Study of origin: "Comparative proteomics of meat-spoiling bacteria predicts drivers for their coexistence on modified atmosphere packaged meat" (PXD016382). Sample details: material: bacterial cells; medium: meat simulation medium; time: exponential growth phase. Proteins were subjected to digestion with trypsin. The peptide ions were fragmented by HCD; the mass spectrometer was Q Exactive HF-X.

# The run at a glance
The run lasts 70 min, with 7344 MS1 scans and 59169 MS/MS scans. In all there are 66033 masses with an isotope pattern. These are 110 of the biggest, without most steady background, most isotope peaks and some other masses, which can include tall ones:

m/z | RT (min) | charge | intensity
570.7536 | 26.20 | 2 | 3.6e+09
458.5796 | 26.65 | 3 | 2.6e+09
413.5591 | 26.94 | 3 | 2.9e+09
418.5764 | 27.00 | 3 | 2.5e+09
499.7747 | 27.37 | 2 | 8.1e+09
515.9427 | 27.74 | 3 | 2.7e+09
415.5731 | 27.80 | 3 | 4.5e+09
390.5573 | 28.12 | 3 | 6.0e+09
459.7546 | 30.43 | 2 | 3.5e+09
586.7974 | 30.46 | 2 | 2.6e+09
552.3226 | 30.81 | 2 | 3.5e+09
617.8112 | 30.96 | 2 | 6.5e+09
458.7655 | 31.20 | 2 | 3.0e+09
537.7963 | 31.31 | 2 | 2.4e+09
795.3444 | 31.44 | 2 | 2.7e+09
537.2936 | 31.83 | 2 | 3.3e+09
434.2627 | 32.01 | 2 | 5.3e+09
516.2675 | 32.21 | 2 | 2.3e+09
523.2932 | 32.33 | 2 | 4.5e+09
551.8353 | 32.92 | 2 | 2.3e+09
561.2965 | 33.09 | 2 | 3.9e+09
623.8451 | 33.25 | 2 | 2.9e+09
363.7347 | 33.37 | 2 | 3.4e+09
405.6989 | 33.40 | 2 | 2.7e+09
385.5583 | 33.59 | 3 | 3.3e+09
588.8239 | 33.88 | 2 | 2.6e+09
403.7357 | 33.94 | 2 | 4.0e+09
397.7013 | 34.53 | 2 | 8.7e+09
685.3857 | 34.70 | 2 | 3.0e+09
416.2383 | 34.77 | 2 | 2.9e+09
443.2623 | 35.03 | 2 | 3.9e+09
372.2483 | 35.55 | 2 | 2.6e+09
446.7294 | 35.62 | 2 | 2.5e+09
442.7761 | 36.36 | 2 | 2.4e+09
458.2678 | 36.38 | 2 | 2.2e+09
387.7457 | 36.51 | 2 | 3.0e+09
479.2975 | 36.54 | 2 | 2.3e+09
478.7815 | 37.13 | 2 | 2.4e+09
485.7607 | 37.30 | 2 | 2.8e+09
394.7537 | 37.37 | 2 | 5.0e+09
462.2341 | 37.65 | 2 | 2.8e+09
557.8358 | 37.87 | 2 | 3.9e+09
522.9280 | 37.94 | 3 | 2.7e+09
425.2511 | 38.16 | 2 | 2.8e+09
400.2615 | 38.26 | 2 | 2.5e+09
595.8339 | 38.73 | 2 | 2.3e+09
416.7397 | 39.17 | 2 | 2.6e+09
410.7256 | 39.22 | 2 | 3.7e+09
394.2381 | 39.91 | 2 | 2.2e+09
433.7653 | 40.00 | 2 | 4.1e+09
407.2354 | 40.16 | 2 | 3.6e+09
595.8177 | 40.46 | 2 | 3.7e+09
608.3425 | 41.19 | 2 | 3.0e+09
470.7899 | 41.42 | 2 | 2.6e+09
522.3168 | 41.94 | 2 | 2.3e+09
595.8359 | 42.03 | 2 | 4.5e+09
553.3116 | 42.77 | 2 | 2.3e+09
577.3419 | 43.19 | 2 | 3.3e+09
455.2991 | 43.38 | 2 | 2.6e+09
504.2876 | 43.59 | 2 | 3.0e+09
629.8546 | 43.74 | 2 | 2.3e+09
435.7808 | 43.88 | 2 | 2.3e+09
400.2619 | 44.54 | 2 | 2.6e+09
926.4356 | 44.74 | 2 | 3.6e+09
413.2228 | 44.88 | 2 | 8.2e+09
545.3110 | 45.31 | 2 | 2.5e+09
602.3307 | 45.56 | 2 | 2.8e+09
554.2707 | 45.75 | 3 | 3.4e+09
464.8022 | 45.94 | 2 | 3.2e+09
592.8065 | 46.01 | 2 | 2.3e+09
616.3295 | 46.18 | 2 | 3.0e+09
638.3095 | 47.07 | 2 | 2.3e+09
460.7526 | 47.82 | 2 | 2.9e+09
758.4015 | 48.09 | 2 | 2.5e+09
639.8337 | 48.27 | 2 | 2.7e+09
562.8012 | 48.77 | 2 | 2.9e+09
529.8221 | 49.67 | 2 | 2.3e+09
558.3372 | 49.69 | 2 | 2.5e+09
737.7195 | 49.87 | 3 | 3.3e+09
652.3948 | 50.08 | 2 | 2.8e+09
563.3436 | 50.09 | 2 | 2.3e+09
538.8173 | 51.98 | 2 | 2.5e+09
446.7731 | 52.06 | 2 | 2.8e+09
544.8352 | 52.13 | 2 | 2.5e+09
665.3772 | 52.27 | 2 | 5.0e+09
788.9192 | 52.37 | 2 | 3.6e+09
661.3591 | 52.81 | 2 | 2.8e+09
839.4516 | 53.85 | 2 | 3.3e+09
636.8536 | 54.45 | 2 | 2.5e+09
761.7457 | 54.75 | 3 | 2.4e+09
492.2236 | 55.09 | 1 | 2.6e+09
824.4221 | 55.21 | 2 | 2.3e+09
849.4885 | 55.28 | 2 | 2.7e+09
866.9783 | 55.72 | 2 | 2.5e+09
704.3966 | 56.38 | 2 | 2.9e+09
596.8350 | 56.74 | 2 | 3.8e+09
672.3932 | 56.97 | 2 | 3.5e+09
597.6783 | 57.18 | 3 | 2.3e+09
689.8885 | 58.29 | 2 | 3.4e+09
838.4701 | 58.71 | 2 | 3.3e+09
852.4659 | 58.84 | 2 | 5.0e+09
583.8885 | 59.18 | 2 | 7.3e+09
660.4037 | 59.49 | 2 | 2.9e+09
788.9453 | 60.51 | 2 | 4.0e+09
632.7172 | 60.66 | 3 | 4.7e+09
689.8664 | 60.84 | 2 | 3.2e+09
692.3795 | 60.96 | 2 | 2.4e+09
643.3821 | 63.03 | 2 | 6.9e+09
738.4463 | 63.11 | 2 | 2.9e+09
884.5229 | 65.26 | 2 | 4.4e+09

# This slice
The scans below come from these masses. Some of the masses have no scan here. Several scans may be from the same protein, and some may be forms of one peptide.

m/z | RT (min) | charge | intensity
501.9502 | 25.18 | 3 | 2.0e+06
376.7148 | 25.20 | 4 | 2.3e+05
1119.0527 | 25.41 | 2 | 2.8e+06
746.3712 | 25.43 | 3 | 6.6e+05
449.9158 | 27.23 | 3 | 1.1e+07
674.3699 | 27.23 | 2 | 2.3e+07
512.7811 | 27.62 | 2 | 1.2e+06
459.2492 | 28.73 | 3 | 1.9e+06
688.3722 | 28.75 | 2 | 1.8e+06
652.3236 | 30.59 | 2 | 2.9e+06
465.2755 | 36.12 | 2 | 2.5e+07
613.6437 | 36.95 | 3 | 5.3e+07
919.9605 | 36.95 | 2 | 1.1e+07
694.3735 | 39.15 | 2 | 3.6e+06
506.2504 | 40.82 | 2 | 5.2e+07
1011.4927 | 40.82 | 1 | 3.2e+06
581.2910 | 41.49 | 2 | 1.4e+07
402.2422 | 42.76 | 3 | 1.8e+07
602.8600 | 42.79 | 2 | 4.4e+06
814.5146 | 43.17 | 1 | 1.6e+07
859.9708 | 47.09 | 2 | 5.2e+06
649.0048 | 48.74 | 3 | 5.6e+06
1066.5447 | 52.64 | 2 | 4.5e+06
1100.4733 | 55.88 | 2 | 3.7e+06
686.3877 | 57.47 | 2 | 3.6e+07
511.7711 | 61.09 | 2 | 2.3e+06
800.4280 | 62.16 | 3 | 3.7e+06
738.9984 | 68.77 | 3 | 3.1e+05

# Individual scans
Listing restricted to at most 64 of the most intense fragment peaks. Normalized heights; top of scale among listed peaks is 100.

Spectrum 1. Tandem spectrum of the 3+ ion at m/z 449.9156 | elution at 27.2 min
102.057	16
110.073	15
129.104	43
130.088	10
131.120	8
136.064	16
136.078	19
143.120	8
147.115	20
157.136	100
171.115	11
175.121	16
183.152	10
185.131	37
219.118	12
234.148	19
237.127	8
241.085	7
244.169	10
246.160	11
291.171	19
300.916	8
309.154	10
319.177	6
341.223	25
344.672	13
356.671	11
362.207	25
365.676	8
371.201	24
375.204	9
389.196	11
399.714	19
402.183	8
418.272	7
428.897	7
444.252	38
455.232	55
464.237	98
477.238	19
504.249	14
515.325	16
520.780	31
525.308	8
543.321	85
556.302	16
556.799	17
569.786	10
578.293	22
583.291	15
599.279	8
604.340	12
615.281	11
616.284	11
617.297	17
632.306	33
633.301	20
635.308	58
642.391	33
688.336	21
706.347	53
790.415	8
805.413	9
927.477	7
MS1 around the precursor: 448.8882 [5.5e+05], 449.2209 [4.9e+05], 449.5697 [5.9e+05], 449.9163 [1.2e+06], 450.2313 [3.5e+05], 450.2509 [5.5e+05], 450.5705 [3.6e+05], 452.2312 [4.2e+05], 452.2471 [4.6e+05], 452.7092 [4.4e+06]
Peptide candidates:
- KTDVVVAGTDAGSK: 0.99
What each peak is: {"543.321": "b5", "635.308": "y7", "706.347": "y8", "129.104": "y1-H2O", "444.252": "b4", "642.391": "b6", "520.780": "b11-NH3^2", "362.207": "y4", "688.336": "y8-H2O", "147.115": "y1", "234.148": "y2", "477.238": "y5", "291.171": "y3", "617.297": "y7-H2O", "515.325": "a5", "344.672": "y8-H2O^2", "130.088": "y1-NH3", "309.154": "y7-H2O^2", "805.413": "y9", "525.308": "b5-H2O"}

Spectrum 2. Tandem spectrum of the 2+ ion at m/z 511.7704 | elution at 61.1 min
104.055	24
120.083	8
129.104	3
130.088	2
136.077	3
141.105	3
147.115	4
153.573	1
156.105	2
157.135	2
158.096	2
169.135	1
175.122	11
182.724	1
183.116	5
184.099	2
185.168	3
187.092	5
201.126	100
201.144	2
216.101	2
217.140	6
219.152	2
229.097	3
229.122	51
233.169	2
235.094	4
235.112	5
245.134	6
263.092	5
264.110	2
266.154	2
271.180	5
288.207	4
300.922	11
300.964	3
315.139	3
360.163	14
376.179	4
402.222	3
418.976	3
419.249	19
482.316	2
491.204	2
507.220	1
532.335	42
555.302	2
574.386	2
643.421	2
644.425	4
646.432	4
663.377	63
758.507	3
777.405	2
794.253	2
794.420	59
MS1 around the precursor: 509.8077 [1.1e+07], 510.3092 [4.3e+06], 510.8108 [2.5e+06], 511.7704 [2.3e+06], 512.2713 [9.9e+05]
Peptide candidates:
- DLMMIMLR: 0.99
What each peak is: {"201.126": "a2", "663.377": "y5", "794.420": "y6", "229.122": "b2", "532.335": "y4", "104.055": "immonium M", "419.249": "y3", "360.163": "b3", "175.122": "y1", "245.134": "internal LM", "217.140": "internal LM-CO", "263.092": "internal MM", "271.180": "y2-NH3", "376.179": "internal LMM", "288.207": "y2", "402.222": "y3-NH3", "491.204": "b4", "158.096": "y1-NH3", "507.220": "internal MMIM"}

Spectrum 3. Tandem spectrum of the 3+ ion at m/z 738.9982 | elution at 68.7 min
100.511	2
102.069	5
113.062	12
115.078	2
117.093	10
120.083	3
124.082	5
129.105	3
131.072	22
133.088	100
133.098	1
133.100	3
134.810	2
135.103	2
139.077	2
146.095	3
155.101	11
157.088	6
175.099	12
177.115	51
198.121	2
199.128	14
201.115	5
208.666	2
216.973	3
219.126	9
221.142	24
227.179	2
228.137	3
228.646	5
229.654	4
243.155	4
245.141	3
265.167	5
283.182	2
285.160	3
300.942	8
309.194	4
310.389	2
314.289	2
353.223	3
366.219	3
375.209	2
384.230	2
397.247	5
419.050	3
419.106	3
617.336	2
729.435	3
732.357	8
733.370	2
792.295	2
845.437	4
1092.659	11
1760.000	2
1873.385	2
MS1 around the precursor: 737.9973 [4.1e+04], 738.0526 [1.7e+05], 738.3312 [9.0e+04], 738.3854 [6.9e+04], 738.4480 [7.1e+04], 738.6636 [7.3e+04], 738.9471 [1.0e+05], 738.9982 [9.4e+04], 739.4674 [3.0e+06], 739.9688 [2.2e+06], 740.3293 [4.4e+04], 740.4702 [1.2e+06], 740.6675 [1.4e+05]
Peptide candidates: unassigned

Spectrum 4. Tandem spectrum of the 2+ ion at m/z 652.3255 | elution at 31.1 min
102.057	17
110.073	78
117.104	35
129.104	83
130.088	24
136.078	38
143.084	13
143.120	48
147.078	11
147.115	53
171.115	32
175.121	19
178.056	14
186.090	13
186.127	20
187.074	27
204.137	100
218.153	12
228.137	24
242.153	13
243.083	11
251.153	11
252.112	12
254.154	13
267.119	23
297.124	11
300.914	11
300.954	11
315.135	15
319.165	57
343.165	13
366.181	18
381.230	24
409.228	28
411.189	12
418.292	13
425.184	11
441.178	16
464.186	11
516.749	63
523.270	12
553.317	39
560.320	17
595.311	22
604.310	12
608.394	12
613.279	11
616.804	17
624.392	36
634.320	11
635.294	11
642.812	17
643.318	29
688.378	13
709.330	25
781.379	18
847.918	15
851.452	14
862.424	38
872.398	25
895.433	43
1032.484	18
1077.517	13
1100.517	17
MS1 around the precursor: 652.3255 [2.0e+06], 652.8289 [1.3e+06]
Peptide candidates:
- ASLHNADYIN(+0.98)GK: 0.99
What each peak is: {"204.137": "y2", "129.104": "y1-H2O", "110.073": "immonium H", "516.749": "y9^2", "319.165": "y3", "147.115": "y1", "895.433": "y8", "136.078": "immonium Y", "643.318": "precursor-H2O^2", "409.228": "b4", "187.074": "internal AD", "872.398": "b8", "709.330": "b7", "130.088": "y1-NH3", "381.230": "a4", "595.311": "y5", "186.127": "y2-H2O", "1032.484": "y9", "781.379": "y7", "1100.517": "b10", "616.804": "y11^2", "254.154": "b3-H2O", "186.090": "internal NA", "523.270": "b5", "252.112": "internal HN", "464.186": "internal NADY", "251.153": "internal LH"}

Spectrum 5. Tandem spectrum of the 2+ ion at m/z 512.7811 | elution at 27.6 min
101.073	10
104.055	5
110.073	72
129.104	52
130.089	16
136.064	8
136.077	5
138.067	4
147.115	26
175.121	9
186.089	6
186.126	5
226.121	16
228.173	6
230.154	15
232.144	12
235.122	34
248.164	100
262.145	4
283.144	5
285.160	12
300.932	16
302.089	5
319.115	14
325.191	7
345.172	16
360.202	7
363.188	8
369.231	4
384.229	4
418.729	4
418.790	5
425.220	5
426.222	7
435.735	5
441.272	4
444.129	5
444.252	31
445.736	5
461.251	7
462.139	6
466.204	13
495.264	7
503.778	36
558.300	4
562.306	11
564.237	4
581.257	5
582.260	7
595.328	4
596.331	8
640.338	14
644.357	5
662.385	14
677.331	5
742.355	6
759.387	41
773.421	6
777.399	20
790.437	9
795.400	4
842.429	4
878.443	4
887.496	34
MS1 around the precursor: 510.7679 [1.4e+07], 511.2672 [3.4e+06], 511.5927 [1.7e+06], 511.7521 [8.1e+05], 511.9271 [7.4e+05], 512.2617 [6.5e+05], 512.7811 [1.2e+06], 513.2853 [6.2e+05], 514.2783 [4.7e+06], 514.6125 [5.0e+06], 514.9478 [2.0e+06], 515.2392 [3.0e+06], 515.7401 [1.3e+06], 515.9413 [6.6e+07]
Peptide candidates:
- HPQVSIDTK: 0.99
What each peak is: {"248.164": "y2", "110.073": "immonium H", "129.104": "y1-H2O", "759.387": "b7-H2O", "503.778": "precursor-H2O^2", "887.496": "y8", "235.122": "b2", "444.252": "y8^2", "147.115": "y1", "777.399": "b7", "226.121": "internal PQ", "130.089": "y1-NH3", "345.172": "b3-H2O", "230.154": "y2-H2O", "640.338": "internal PQVSID", "662.385": "y6", "101.073": "immonium Q", "790.437": "y7", "363.188": "y3", "325.191": "internal PQV", "773.421": "y7-NH3", "435.735": "y8-NH3^2", "644.357": "b6-H2O", "878.443": "b8"}

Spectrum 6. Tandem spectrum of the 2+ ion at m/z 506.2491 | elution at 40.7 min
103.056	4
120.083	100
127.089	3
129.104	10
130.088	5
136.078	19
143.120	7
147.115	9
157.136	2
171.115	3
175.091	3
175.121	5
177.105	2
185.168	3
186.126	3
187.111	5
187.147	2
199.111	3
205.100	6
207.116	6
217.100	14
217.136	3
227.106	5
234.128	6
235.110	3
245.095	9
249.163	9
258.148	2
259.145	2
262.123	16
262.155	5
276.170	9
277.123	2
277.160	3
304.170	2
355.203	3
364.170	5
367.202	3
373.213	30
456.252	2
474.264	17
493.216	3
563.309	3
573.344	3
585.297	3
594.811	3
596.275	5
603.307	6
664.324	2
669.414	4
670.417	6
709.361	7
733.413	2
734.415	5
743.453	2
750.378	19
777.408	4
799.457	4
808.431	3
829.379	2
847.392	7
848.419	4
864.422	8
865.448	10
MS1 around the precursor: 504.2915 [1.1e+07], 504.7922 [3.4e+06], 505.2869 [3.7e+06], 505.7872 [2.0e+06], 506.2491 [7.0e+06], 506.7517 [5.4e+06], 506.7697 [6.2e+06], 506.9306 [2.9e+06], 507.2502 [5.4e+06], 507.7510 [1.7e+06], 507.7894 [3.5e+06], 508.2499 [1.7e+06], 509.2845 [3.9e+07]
Peptide candidates:
- FNFETPEK: 0.99
What each peak is: {"120.083": "immonium F", "373.213": "y3", "750.378": "y6", "474.264": "y4", "262.123": "b2", "129.104": "y1-H2O", "245.095": "b2-NH3", "147.115": "y1", "864.422": "y7", "847.392": "y7-NH3", "603.307": "y5", "234.128": "a2", "227.106": "internal PE", "130.088": "y1-NH3", "171.115": "internal TP-CO", "199.111": "internal TP", "585.297": "y5-H2O", "355.203": "y3-H2O", "258.148": "y2-H2O", "456.252": "y4-H2O", "277.123": "internal FE"}
Probably co-isolated: FGVINDGYK, charge 2, m/z 506.77; its peaks: b2 205.100, b3 304.170, y3 367.202, y5 596.275, y6 709.361, y7 808.431

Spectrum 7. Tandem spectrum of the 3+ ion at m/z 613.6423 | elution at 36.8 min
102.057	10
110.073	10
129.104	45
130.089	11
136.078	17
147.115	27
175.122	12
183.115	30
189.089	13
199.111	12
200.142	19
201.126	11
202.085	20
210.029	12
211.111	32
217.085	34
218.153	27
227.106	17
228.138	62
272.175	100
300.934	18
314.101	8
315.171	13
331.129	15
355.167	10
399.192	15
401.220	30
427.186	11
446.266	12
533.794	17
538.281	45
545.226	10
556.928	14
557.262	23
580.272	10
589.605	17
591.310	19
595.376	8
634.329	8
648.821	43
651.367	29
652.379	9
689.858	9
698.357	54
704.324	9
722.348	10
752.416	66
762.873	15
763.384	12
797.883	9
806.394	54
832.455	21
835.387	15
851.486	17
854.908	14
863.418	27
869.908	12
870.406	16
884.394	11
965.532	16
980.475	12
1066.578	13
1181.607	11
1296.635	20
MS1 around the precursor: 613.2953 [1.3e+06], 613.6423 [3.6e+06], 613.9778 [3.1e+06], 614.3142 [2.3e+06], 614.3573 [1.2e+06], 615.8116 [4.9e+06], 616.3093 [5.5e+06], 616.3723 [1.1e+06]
Peptide candidates:
- INSEVDDTNVTLHEPR: 0.99
What each peak is: {"272.175": "y2", "752.416": "y6", "228.138": "b2", "806.394": "y14^2", "698.357": "y12^2", "538.281": "y4", "648.821": "y11^2", "217.085": "internal SE", "211.111": "b2-NH3", "183.115": "internal VT-H2O", "401.220": "y3", "651.367": "y5", "863.418": "y15^2", "1296.635": "y11", "202.085": "internal NS", "591.310": "y10^2", "200.142": "a2", "533.794": "y9^2", "227.106": "internal EP", "851.486": "y7", "965.532": "y8", "331.129": "internal NSE", "762.873": "y13^2", "854.908": "y15-NH3^2", "1066.578": "y9", "189.089": "internal SE-CO", "315.171": "b3", "199.111": "internal EP-CO", "175.122": "y1", "201.126": "internal VT", "1181.607": "y10", "427.186": "b4-NH3", "110.073": "immonium H", "102.057": "immonium E", "797.883": "y14-NH3^2"}

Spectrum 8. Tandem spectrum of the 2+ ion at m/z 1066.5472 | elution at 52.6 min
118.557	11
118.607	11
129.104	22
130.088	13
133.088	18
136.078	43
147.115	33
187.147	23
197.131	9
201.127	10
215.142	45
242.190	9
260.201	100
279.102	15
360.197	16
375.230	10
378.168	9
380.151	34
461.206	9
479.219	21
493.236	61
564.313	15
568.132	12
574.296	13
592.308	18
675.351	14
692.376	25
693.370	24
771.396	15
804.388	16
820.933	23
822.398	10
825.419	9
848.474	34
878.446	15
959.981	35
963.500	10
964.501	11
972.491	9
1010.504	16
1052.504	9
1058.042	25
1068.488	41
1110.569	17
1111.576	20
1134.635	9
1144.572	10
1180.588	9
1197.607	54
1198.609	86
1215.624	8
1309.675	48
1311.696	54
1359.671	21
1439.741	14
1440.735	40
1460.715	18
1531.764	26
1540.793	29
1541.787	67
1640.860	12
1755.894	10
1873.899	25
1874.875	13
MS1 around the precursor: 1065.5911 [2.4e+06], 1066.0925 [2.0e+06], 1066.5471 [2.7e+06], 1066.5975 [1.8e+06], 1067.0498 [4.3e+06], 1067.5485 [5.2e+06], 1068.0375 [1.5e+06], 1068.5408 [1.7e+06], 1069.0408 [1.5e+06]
Peptide candidates:
- LTYDVTEISFDRPGYDLK: 0.99
What each peak is: {"260.201": "y2", "493.236": "b4", "1197.607": "y10", "215.142": "b2", "136.078": "immonium Y", "1440.735": "b12", "380.151": "internal TYD", "848.474": "y7", "147.115": "y1", "1540.793": "y13", "692.376": "y6", "1058.042": "precursor-NH3^2", "187.147": "a2", "129.104": "y1-H2O", "479.219": "internal TYDV", "1111.576": "y9+i", "592.308": "b5", "1110.569": "y9", "360.197": "b3-H2O", "804.388": "b7-H2O", "564.313": "a5", "675.351": "b6-H2O", "1439.741": "y12", "130.088": "y1-NH3", "574.296": "b5-H2O", "964.501": "y8+i", "375.230": "y3", "822.398": "b7", "963.500": "y8", "242.190": "y2-H2O", "1180.588": "y10-NH3", "197.131": "b2-H2O"}

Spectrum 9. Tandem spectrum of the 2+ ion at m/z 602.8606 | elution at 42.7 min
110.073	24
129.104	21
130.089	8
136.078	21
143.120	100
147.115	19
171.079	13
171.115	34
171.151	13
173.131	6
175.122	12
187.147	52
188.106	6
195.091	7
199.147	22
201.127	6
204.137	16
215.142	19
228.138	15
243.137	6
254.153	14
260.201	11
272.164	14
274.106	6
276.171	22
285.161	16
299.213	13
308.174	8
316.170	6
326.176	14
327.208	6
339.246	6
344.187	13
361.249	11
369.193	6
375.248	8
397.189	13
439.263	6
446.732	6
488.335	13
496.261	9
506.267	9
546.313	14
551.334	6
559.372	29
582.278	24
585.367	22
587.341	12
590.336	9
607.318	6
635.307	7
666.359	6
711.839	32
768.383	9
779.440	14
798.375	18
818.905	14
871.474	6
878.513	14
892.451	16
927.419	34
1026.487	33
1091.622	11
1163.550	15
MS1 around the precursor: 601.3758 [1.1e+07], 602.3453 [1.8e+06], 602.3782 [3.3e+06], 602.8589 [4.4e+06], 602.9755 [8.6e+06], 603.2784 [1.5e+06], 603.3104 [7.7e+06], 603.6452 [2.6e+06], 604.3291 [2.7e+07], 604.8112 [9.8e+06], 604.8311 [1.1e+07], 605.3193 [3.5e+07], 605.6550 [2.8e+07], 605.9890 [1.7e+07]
Peptide candidates:
- IGGVVLDKFEK: 0.99
What each peak is: {"143.120": "a2", "171.115": "b2", "129.104": "y1-H2O", "147.115": "y1", "228.138": "b3", "878.513": "y7", "779.440": "y6", "546.313": "y10^2", "299.213": "a4", "1091.622": "y10", "130.089": "y1-NH3", "666.359": "y5", "327.208": "b4"}
Probably co-isolated: GITISTAHVEYETETR, charge 3, m/z 602.98; its peaks: y1 175.122, b3 272.164, y2 276.171, y4 506.267, y5 635.307, y6 798.375, y7 927.419, y8 1026.487, y9 1163.550

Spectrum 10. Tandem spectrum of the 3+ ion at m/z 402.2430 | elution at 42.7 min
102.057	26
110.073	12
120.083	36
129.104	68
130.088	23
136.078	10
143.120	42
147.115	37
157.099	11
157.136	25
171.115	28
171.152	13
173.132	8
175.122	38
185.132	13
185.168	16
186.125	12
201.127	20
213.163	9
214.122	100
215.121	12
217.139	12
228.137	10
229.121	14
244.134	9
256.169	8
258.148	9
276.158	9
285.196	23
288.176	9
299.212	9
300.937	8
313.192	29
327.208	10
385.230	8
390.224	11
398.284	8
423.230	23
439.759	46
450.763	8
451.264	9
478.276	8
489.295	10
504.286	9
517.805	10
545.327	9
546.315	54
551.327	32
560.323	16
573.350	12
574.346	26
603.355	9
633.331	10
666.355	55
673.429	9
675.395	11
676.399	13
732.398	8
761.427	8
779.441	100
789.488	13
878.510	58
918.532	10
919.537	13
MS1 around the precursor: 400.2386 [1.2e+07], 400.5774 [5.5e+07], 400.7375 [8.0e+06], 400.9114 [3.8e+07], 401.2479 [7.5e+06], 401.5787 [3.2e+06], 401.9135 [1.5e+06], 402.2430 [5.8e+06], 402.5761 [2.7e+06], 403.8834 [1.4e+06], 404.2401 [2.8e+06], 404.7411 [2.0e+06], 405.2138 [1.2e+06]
Same neutral mass as scan 9, at another charge and at about the same time. The peaks in common include that scan's b2, b3, b4, y1, y5, y6, y7 and y10^2.
Peptide candidates:
- IGGVVLDKFEK: 0.99
What each peak is: {"214.122": "internal GGV", "779.441": "y6", "129.104": "y1-H2O", "878.510": "y7", "666.355": "y5", "546.315": "y10^2", "439.759": "y7^2", "143.120": "a2", "147.115": "y1", "120.083": "immonium F", "551.327": "y4", "313.192": "internal GGVV", "171.115": "b2", "102.057": "immonium E", "423.230": "y3", "130.088": "y1-NH3", "201.127": "internal LD-CO", "185.168": "internal VL-CO", "229.121": "internal LD", "390.224": "y6^2", "157.099": "internal GV", "517.805": "y9^2", "327.208": "b4", "489.295": "y8^2", "228.137": "b3", "299.212": "a4", "258.148": "y2-H2O", "504.286": "internal LDKF", "244.134": "internal DK", "276.158": "y2", "213.163": "internal VL", "256.169": "internal GVV", "761.427": "y6-H2O"}

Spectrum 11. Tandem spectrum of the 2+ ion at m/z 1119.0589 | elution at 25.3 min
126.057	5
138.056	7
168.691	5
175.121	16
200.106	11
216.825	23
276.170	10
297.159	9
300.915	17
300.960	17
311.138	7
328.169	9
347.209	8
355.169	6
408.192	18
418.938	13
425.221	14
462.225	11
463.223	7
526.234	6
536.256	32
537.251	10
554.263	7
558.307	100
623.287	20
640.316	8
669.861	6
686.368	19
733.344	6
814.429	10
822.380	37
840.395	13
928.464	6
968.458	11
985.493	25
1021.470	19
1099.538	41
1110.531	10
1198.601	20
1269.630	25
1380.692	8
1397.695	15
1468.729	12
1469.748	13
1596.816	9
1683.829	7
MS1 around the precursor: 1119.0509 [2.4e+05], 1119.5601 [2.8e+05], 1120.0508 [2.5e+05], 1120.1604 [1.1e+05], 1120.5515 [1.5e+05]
Peptide candidates:
- EPAQQSQAQAVNGNQQPNATR: 0.90
What each peak is: {"558.307": "y5", "1099.538": "y10", "822.380": "b8-H2O", "536.256": "b5-H2O", "1269.630": "y12", "985.493": "y9", "1198.601": "y11", "623.287": "b6-H2O", "686.368": "y6", "1021.470": "b10-H2O", "408.192": "b4-H2O", "175.121": "y1", "1397.695": "y13", "425.221": "internal PAQQ", "840.395": "b8", "1468.729": "y14", "200.106": "internal AQ", "968.458": "b9", "1110.531": "precursor-NH3^2", "276.170": "y2", "814.429": "y7", "328.169": "internal AQQ", "297.159": "internal PAQ", "1596.816": "y15", "347.209": "y3", "640.316": "internal PAQQSQ", "1380.692": "y13-NH3", "1683.829": "y16", "554.263": "b5", "928.464": "y8"}

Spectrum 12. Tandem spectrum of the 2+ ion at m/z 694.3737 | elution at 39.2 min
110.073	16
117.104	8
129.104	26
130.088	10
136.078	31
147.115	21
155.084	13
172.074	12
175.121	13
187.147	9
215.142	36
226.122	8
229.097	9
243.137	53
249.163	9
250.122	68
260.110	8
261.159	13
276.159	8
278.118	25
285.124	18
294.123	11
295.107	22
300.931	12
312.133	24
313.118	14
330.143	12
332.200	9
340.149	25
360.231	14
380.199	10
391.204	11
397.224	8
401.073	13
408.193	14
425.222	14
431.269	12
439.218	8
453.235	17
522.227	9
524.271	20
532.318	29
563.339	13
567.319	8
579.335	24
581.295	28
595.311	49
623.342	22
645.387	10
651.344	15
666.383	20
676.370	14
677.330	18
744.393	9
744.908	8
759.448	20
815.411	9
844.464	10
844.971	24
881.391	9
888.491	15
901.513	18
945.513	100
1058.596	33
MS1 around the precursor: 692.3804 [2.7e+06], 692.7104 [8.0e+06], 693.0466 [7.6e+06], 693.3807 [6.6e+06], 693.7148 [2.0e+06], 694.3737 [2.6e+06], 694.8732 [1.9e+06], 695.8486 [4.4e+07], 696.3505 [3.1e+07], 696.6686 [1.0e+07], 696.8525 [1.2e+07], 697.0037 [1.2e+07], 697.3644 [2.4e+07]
Peptide candidates:
- GNGTIGENITANVK: 0.99
What each peak is: {"945.513": "y9", "1058.596": "y10", "532.318": "y5", "129.104": "y1-H2O", "312.133": "b4-H2O", "147.115": "y1", "759.448": "y7", "888.491": "y8", "425.222": "b5-H2O", "313.118": "b4-NH3", "360.231": "y3", "172.074": "b2", "330.143": "b4", "431.269": "y4", "130.088": "y1-NH3", "229.097": "b3"}

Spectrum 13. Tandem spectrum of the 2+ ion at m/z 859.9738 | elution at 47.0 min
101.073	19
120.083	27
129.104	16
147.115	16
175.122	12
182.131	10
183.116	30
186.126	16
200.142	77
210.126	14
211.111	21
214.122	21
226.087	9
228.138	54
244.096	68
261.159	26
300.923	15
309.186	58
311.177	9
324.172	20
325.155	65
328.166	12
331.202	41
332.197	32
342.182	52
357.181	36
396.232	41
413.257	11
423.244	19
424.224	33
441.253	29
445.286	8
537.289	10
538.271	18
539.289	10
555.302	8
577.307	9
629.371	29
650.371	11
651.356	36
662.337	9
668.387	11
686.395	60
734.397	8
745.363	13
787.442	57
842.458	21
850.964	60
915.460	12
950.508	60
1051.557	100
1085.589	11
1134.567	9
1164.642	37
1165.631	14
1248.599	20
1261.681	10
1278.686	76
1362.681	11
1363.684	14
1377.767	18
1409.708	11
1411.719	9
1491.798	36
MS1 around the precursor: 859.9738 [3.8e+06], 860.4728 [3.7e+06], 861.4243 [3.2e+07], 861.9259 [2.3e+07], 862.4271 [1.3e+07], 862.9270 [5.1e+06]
Peptide candidates:
- QVNVNLTYTGPSLANK: 0.99
What each peak is: {"1051.557": "y10", "200.142": "a2", "1278.686": "y12", "325.155": "b3-NH3", "950.508": "y9", "850.964": "precursor-H2O^2", "686.395": "y7", "787.442": "y8", "228.138": "b2", "342.182": "b3", "1164.642": "y11", "1491.798": "y14", "651.356": "b6-NH3", "424.224": "b4-NH3", "332.197": "y3", "441.253": "b4", "629.371": "y6", "261.159": "y2", "214.122": "internal VN", "211.111": "b2-NH3", "324.172": "b3-H2O", "423.244": "b4-H2O", "101.073": "a1", "1377.767": "y13", "538.271": "b5-NH3", "186.126": "internal VN-CO", "129.104": "y1-H2O", "147.115": "y1", "210.126": "b2-H2O", "328.166": "internal NVN", "668.387": "b6", "413.257": "a4", "650.371": "b6-H2O", "537.289": "b5-H2O", "445.286": "y4", "555.302": "b5"}

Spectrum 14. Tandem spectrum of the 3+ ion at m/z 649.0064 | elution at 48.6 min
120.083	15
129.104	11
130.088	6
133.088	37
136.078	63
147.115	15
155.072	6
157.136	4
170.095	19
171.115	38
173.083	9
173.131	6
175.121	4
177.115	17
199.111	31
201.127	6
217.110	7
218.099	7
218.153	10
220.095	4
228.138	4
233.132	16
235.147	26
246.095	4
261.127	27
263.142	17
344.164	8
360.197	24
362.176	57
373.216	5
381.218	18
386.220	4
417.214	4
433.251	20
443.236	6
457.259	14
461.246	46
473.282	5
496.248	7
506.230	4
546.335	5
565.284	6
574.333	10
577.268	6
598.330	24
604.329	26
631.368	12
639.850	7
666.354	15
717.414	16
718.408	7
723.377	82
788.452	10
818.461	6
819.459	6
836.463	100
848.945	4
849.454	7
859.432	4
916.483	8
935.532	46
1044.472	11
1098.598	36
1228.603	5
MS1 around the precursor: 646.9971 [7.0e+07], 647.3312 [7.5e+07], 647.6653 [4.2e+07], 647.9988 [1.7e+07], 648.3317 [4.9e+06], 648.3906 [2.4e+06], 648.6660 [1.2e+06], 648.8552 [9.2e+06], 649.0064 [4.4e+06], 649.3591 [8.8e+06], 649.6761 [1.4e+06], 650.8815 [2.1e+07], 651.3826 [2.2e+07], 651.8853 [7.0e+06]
Peptide candidates:
- LNESREEEGLALFANPR: 0.90
What each peak is: {"604.329": "y5", "717.414": "y6", "120.083": "immonium F", "457.259": "y4", "1044.472": "b9", "788.452": "y7", "1228.603": "b11", "386.220": "y3", "228.138": "b2", "175.121": "y1"}
Probably co-isolated: TPYVIGGLDYAK, charge 2, m/z 648.85; its peaks: y1 147.115, b2 199.111, y2 218.153, b3 362.176, y3 381.218, b4 461.246, y4 496.248, b5 574.333, y6 666.354, y7 723.377, y8 836.463, y9 935.532, y10 1098.598

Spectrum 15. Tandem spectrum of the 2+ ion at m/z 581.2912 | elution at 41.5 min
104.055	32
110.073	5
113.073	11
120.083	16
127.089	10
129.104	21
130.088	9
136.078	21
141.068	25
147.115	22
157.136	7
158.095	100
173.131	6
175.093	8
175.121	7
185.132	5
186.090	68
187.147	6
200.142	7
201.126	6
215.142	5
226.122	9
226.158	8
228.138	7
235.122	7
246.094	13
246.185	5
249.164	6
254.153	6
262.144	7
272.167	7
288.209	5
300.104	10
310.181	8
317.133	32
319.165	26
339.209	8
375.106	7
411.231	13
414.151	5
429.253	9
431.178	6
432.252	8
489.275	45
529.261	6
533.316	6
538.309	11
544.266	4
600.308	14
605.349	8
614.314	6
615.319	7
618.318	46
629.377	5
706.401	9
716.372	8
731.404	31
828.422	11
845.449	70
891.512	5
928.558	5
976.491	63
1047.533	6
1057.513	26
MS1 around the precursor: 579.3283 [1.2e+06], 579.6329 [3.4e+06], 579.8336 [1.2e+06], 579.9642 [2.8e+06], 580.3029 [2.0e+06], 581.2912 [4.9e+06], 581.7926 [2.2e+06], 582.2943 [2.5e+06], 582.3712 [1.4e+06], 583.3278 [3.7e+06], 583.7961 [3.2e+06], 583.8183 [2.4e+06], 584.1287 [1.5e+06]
Peptide candidates:
- NAMNIEGLGDK: 0.99
What each peak is: {"158.095": "a2", "845.449": "y8", "186.090": "b2", "976.491": "y9", "618.318": "y6", "489.275": "y5", "317.133": "b3", "104.055": "immonium M", "731.404": "y7", "319.165": "y3", "147.115": "y1", "129.104": "y1-H2O", "600.308": "y6-H2O", "246.094": "internal MN", "828.422": "y8-NH3", "300.104": "b3-NH3", "130.088": "y1-NH3", "432.252": "y4", "228.138": "internal NI", "262.144": "y2", "200.142": "internal NI-CO", "431.178": "b4", "1047.533": "y10", "414.151": "b4-NH3", "544.266": "b5"}

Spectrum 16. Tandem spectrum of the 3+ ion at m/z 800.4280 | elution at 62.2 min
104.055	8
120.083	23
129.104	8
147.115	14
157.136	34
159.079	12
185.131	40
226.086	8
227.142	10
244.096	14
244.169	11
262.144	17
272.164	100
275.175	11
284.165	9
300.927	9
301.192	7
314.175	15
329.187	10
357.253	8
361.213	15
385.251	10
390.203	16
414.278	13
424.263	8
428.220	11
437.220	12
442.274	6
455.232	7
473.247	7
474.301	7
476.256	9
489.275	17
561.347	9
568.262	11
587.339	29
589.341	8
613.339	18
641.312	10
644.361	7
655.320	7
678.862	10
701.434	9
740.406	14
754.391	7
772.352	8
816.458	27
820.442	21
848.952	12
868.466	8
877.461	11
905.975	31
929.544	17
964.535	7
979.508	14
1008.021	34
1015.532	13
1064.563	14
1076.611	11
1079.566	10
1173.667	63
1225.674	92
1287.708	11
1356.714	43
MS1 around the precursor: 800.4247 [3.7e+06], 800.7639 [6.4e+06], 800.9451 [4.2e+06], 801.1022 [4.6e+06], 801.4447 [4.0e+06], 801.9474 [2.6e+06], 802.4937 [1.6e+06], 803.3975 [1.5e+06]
Peptide candidates:
- TGILGFGGGPSVMPLFQHEIVDK: 0.99
What each peak is: {"272.164": "b3", "1225.674": "y10", "1356.714": "y11", "1008.021": "y19^2", "905.975": "y17^2", "120.083": "immonium F", "820.442": "y14^2", "613.339": "y10^2", "262.144": "y2", "361.213": "y3", "147.115": "y1", "740.406": "y6", "979.508": "y18^2", "1064.563": "y20^2", "1015.532": "y8", "414.278": "a5", "159.079": "b2", "848.952": "y15^2", "244.169": "a3", "877.461": "y16^2", "385.251": "b4", "678.862": "y11^2", "284.165": "internal PSV", "561.347": "a6", "424.263": "b5-H2O", "104.055": "immonium M", "868.466": "y7", "357.253": "a4", "589.341": "b6", "129.104": "y1-H2O", "474.301": "y4", "442.274": "b5"}
Probably co-isolated: ALENPFLDIVVDQK, charge 2, m/z 800.95; its peaks: b2 185.131, y2 275.175, b3 314.175, y3 390.203, b4 428.220, y4 489.275, y6 701.434, y7 816.458, y8 929.544, y9 1076.611, y10 1173.667, y11 1287.708

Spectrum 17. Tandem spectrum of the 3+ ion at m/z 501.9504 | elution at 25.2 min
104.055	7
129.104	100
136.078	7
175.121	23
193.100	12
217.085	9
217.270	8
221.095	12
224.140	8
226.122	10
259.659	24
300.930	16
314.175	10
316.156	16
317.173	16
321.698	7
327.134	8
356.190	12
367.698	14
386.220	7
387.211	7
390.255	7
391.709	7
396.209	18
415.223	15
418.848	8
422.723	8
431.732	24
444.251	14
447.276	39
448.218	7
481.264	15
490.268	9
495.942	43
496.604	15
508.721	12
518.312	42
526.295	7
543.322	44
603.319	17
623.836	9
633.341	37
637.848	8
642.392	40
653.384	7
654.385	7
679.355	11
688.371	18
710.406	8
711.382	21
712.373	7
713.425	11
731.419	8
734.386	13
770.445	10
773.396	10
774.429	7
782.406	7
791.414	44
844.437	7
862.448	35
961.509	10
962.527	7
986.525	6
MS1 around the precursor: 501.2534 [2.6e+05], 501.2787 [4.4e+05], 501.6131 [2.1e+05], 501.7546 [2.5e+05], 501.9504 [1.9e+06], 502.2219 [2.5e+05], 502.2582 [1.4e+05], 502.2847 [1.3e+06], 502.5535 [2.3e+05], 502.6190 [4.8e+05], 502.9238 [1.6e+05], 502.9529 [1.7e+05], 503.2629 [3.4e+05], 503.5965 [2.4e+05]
Relative to scan 1, the neutral mass is about 156.10 Da heavier. Shared peaks include scan 1's b4, b5 and b6. Shifted by that mass: scan 1's y2 to 390.255 (y3 here), y3 to 447.276 (y4 here), y4 to 518.312 (y5 here), y5 to 633.341 (y6 here), y7 to 791.414 (y8 here).
Peptide candidates:
- KTDVVVAGTDAGSKR: 0.99
What each peak is: {"791.414": "y8", "543.322": "b5", "495.942": "precursor-H2O^3", "518.312": "y5", "642.392": "b6", "447.276": "y4", "633.341": "y6", "862.448": "y9", "259.659": "y5^2", "431.732": "y9^2", "175.121": "y1", "396.209": "y8^2", "688.371": "y14^2", "316.156": "internal TDV", "317.173": "y6^2", "481.264": "y10^2", "415.223": "internal TDVV", "444.251": "b4", "367.698": "y7^2", "734.386": "y7", "713.425": "b7", "961.509": "y10", "314.175": "internal DVV", "773.396": "y8-H2O", "770.445": "b8", "217.085": "internal TD", "422.723": "y9-H2O^2", "637.848": "y13^2", "224.140": "y4^2", "390.255": "y3", "844.437": "y9-H2O", "526.295": "b5-NH3", "321.698": "b6^2", "986.525": "b10"}

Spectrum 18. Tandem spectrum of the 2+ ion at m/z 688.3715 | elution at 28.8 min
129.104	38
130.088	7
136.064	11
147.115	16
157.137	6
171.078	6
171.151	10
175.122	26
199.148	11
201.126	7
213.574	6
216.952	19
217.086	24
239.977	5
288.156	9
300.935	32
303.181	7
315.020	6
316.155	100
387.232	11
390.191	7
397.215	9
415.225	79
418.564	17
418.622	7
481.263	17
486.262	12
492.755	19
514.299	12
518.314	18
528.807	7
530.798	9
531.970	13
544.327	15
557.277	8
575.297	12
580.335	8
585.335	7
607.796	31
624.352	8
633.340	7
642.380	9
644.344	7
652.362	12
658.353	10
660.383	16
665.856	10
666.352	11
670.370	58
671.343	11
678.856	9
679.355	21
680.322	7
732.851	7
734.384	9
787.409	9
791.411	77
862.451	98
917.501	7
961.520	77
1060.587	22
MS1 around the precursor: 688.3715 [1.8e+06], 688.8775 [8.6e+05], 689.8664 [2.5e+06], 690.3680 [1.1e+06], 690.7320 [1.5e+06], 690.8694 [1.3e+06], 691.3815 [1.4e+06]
Relative to scan 17, this peptide measures about 128.10 Da lighter. The peaks in common include scan 17's y1, y5, y6, y7, y8, y9, y10 and y10^2. Moved by the same mass: scan 17's b4 to 316.155 (b3 here), b5 to 415.225 (b4 here), b6 to 514.299 (b5 here), b7 to 585.335 (b6 here).
Peptide candidates:
- TDVVVAGTDAGSKR: 0.99
What each peak is: {"316.155": "b3", "862.451": "y9", "415.225": "b4", "961.520": "y10", "791.411": "y8", "175.122": "y1", "217.086": "b2", "1060.587": "y11", "518.314": "y5", "481.263": "y10^2", "514.299": "b5", "199.148": "internal VV", "387.232": "a4", "171.151": "internal VV-CO", "397.215": "b4-H2O", "734.384": "y7", "530.798": "y11^2", "288.156": "a3", "624.352": "b7-H2O", "580.335": "y12^2", "633.340": "y6", "585.335": "b6"}

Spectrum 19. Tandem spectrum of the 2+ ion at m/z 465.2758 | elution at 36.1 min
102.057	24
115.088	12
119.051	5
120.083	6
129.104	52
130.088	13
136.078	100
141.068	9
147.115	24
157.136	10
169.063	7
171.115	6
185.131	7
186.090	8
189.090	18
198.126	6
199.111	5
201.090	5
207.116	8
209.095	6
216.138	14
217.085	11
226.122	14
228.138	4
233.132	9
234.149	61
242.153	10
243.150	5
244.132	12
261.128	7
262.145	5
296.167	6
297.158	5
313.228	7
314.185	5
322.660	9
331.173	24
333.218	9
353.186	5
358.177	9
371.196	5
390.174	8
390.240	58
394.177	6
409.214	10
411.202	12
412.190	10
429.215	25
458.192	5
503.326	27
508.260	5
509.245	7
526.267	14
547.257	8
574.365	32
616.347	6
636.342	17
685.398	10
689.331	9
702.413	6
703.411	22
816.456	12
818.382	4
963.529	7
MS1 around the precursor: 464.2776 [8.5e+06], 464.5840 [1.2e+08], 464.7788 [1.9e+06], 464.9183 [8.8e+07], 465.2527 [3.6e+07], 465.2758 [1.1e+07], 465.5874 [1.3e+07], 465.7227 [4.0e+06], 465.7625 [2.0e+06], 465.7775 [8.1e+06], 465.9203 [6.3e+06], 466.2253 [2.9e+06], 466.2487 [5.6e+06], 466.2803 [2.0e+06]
Peptide candidates:
- INDEVIVK: 0.90
What each peak is: {"147.115": "y1", "130.088": "y1-NH3", "816.456": "y7", "702.413": "y6", "228.138": "b2"}

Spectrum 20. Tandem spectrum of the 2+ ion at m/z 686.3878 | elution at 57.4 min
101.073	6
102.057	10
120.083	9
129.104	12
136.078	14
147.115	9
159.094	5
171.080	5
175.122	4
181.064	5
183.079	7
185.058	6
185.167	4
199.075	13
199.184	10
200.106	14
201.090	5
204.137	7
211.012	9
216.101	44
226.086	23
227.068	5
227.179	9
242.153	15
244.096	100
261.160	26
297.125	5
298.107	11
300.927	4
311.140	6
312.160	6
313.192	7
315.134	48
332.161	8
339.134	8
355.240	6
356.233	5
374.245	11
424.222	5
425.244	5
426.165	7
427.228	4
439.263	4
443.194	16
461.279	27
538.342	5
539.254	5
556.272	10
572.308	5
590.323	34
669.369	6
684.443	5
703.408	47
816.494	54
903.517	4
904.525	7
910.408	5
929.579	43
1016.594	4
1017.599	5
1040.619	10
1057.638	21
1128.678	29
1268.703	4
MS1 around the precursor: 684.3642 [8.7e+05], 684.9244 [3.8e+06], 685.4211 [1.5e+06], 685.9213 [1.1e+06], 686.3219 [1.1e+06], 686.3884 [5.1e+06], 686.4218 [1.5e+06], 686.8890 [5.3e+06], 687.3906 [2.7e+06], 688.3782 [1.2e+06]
Peptide candidates:
- NEAQLLIESLGGK: 0.99
What each peak is: {"244.096": "b2", "816.494": "y8", "315.134": "b3", "703.408": "y7", "216.101": "a2", "929.579": "y9", "590.323": "y6", "1128.678": "y11", "461.279": "y5", "261.160": "y3", "226.086": "b2-H2O", "1057.638": "y10", "443.194": "b4", "242.153": "internal QL", "200.106": "internal AQ", "129.104": "y1-H2O", "374.245": "y4", "298.107": "b3-NH3", "102.057": "immonium E", "199.184": "internal LL-CO", "1040.619": "y10-NH3", "227.179": "internal LL", "147.115": "y1", "204.137": "y2", "183.079": "internal EA-H2O", "313.192": "internal AQL", "426.165": "b4-NH3", "355.240": "internal QLL", "101.073": "immonium Q", "669.369": "b6", "227.068": "b2-NH3", "539.254": "b5-NH3", "356.233": "y4-H2O", "201.090": "internal EA", "297.125": "b3-H2O", "572.308": "y6-H2O"}

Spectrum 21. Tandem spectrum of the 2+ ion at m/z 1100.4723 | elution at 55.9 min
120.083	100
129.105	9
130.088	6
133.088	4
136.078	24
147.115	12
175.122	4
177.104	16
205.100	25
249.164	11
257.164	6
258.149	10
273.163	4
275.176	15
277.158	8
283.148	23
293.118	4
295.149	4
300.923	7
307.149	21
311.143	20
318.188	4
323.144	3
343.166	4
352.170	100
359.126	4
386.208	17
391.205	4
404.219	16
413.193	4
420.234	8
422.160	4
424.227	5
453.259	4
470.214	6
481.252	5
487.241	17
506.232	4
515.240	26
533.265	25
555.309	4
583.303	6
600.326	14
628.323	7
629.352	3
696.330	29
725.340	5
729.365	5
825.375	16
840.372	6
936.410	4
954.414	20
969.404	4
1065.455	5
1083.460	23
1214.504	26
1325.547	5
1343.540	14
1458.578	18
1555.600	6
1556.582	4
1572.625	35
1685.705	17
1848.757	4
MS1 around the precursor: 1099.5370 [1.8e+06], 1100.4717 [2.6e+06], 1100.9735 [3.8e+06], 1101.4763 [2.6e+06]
Peptide candidates:
- GFFYLNDEMEEEYEEQK: 0.99
What each peak is: {"352.170": "b3", "120.083": "immonium F", "1572.625": "y12", "696.330": "y5", "515.240": "b4", "1214.504": "y9", "205.100": "b2", "533.265": "y4", "136.078": "immonium Y", "283.148": "internal FY-CO", "1083.460": "y8", "954.414": "y7", "311.143": "internal FY", "1458.578": "y11", "386.208": "y3-H2O", "487.241": "a4", "1685.705": "y13", "825.375": "y6", "177.104": "a2", "404.219": "y3", "275.176": "y2", "600.326": "a5", "1343.540": "y10", "147.115": "y1", "249.164": "internal YL-CO", "258.149": "y2-NH3", "129.105": "y1-H2O", "277.158": "internal YL", "628.323": "b5", "840.372": "b7-NH3", "257.164": "y2-H2O", "1555.600": "y12-NH3", "130.088": "y1-NH3", "725.340": "b6-NH3", "1325.547": "y10-H2O", "424.227": "internal FYL", "1065.455": "y8-H2O", "343.166": "internal LND", "506.232": "internal YLND", "969.404": "b8-NH3", "359.126": "internal NDE", "422.160": "internal EEY", "295.149": "internal FF", "391.205": "internal YLN", "293.118": "internal EY", "936.410": "y7-H2O", "1848.757": "y14"}

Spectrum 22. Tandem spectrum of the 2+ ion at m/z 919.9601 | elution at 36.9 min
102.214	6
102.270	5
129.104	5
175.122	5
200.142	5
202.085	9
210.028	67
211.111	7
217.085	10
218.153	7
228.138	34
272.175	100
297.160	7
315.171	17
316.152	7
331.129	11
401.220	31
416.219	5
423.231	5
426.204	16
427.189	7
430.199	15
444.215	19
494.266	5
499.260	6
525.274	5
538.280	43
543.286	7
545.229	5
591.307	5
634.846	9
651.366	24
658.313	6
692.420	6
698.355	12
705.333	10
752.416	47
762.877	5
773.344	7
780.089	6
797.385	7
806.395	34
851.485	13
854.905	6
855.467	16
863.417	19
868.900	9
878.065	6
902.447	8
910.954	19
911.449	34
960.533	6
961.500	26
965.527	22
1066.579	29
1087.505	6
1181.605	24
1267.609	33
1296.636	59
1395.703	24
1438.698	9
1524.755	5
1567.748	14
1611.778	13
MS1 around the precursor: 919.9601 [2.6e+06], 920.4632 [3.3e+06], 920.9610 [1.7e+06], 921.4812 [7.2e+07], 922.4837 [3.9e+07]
Same neutral mass as scan 7, at another charge and at about the same time. The peaks in common include scan 7's y9, y10, y10^2, y11, y12^2, y13^2, y14^2 and y15^2.
Peptide candidates:
- INSEVDDTNVTLHEPR: 0.99
What each peak is: {"272.175": "y2", "1296.636": "y11", "752.416": "y6", "538.280": "y4", "228.138": "b2", "806.395": "y14^2", "911.449": "precursor-NH3^2", "401.220": "y3", "1066.579": "y9", "651.366": "y5", "1395.703": "y12", "1181.605": "y10", "965.527": "y8", "444.215": "b4", "863.417": "y15^2", "910.954": "precursor-H2O^2", "315.171": "b3", "426.204": "b4-H2O", "430.199": "internal NSEV", "1567.748": "b14", "1611.778": "y14", "851.485": "y7", "698.355": "y12^2", "331.129": "internal NSE", "217.085": "internal SE", "202.085": "internal NS", "1438.698": "b13", "543.286": "b5", "297.160": "b3-H2O", "797.385": "y14-H2O^2", "427.189": "b4-NH3", "211.111": "b2-NH3", "316.152": "internal SEV", "773.344": "b7", "854.905": "y15-NH3^2", "658.313": "b6", "1087.505": "b10", "591.307": "y10^2", "175.122": "y1", "416.219": "a4", "1524.755": "y13", "762.877": "y13^2", "525.274": "b5-H2O", "200.142": "a2"}

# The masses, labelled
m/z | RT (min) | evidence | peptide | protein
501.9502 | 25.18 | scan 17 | KTDVVVAGTDAGSKR | ligA
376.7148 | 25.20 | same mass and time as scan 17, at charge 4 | KTDVVVAGTDAGSKR | ligA
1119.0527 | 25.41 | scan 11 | EPAQQSQAQAVNGNQQPNATR | sepF
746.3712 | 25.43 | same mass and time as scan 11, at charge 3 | EPAQQSQAQAVNGNQQPNATR | sepF
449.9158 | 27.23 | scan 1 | KTDVVVAGTDAGSK | ligA
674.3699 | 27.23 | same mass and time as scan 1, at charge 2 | KTDVVVAGTDAGSK | ligA
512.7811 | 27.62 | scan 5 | HPQVSIDTK | DUF2785 domain-containing protein (A0A291BXL7)
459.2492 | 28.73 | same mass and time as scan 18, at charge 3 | TDVVVAGTDAGSKR | ligA
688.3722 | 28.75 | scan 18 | TDVVVAGTDAGSKR | ligA
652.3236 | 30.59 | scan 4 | ASLHNADYIN(+0.98)GK | ligA
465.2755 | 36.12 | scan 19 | INDEVIVK | ligA
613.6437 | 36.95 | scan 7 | INSEVDDTNVTLHEPR | sepF
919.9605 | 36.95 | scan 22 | INSEVDDTNVTLHEPR | sepF
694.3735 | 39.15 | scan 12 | GNGTIGENITANVK | ligA
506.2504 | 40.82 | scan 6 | FNFETPEK | DUF1149 domain-containing protein (A0A1D2KE80)
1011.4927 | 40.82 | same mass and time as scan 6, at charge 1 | FNFETPEK | DUF1149 domain-containing protein (A0A1D2KE80)
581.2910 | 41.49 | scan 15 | NAMNIEGLGDK | ligA
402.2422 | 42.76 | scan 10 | IGGVVLDKFEK | ligA
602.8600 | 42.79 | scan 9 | IGGVVLDKFEK | ligA
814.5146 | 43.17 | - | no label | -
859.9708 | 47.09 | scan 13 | QVNVNLTYTGPSLANK | ligA
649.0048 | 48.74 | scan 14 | LNESREEEGLALFANPR | ligA
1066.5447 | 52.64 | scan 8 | LTYDVTEISFDRPGYDLK | DUF1149 domain-containing protein (A0A1D2KE80)
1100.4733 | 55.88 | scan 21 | GFFYLNDEMEEEYEEQK | sepF
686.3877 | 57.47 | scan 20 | NEAQLLIESLGGK | ligA
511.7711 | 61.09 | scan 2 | DLMMIMLR | chrB
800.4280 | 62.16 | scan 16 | TGILGFGGGPSVMPLFQHEIVDK | chrB
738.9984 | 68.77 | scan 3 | no label | -

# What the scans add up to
- Scans 1, 4, 9, 10, 12, 13, 14, 15, 17, 18, 19 and 20: 11 peptides of DNA ligase (ligA, A0A1D2LXL3). These scans cover residues 59-69, 133-146, 177-193, 348-359, 363-370, 438-448, 569-584, 608-620 and 628-642 of its 670 residues.
- Scans 2 and 16: 2 peptides of Chromate transporter (chrB, A0A1D2LU85). These scans cover residues 10-40 of its 186 residues.
- Scans 6 and 8: 2 peptides of DUF1149 domain-containing protein (BTBSAS_40093, A0A1D2KE80). These scans cover residues 13-20 and 107-124 of its 128 residues.
- Scans 7, 11, 21 and 22: 3 peptides of Cell division protein SepF (sepF, A0A1D2LWH4). These scans cover residues 9-25, 33-53 and 72-87 of its 165 residues.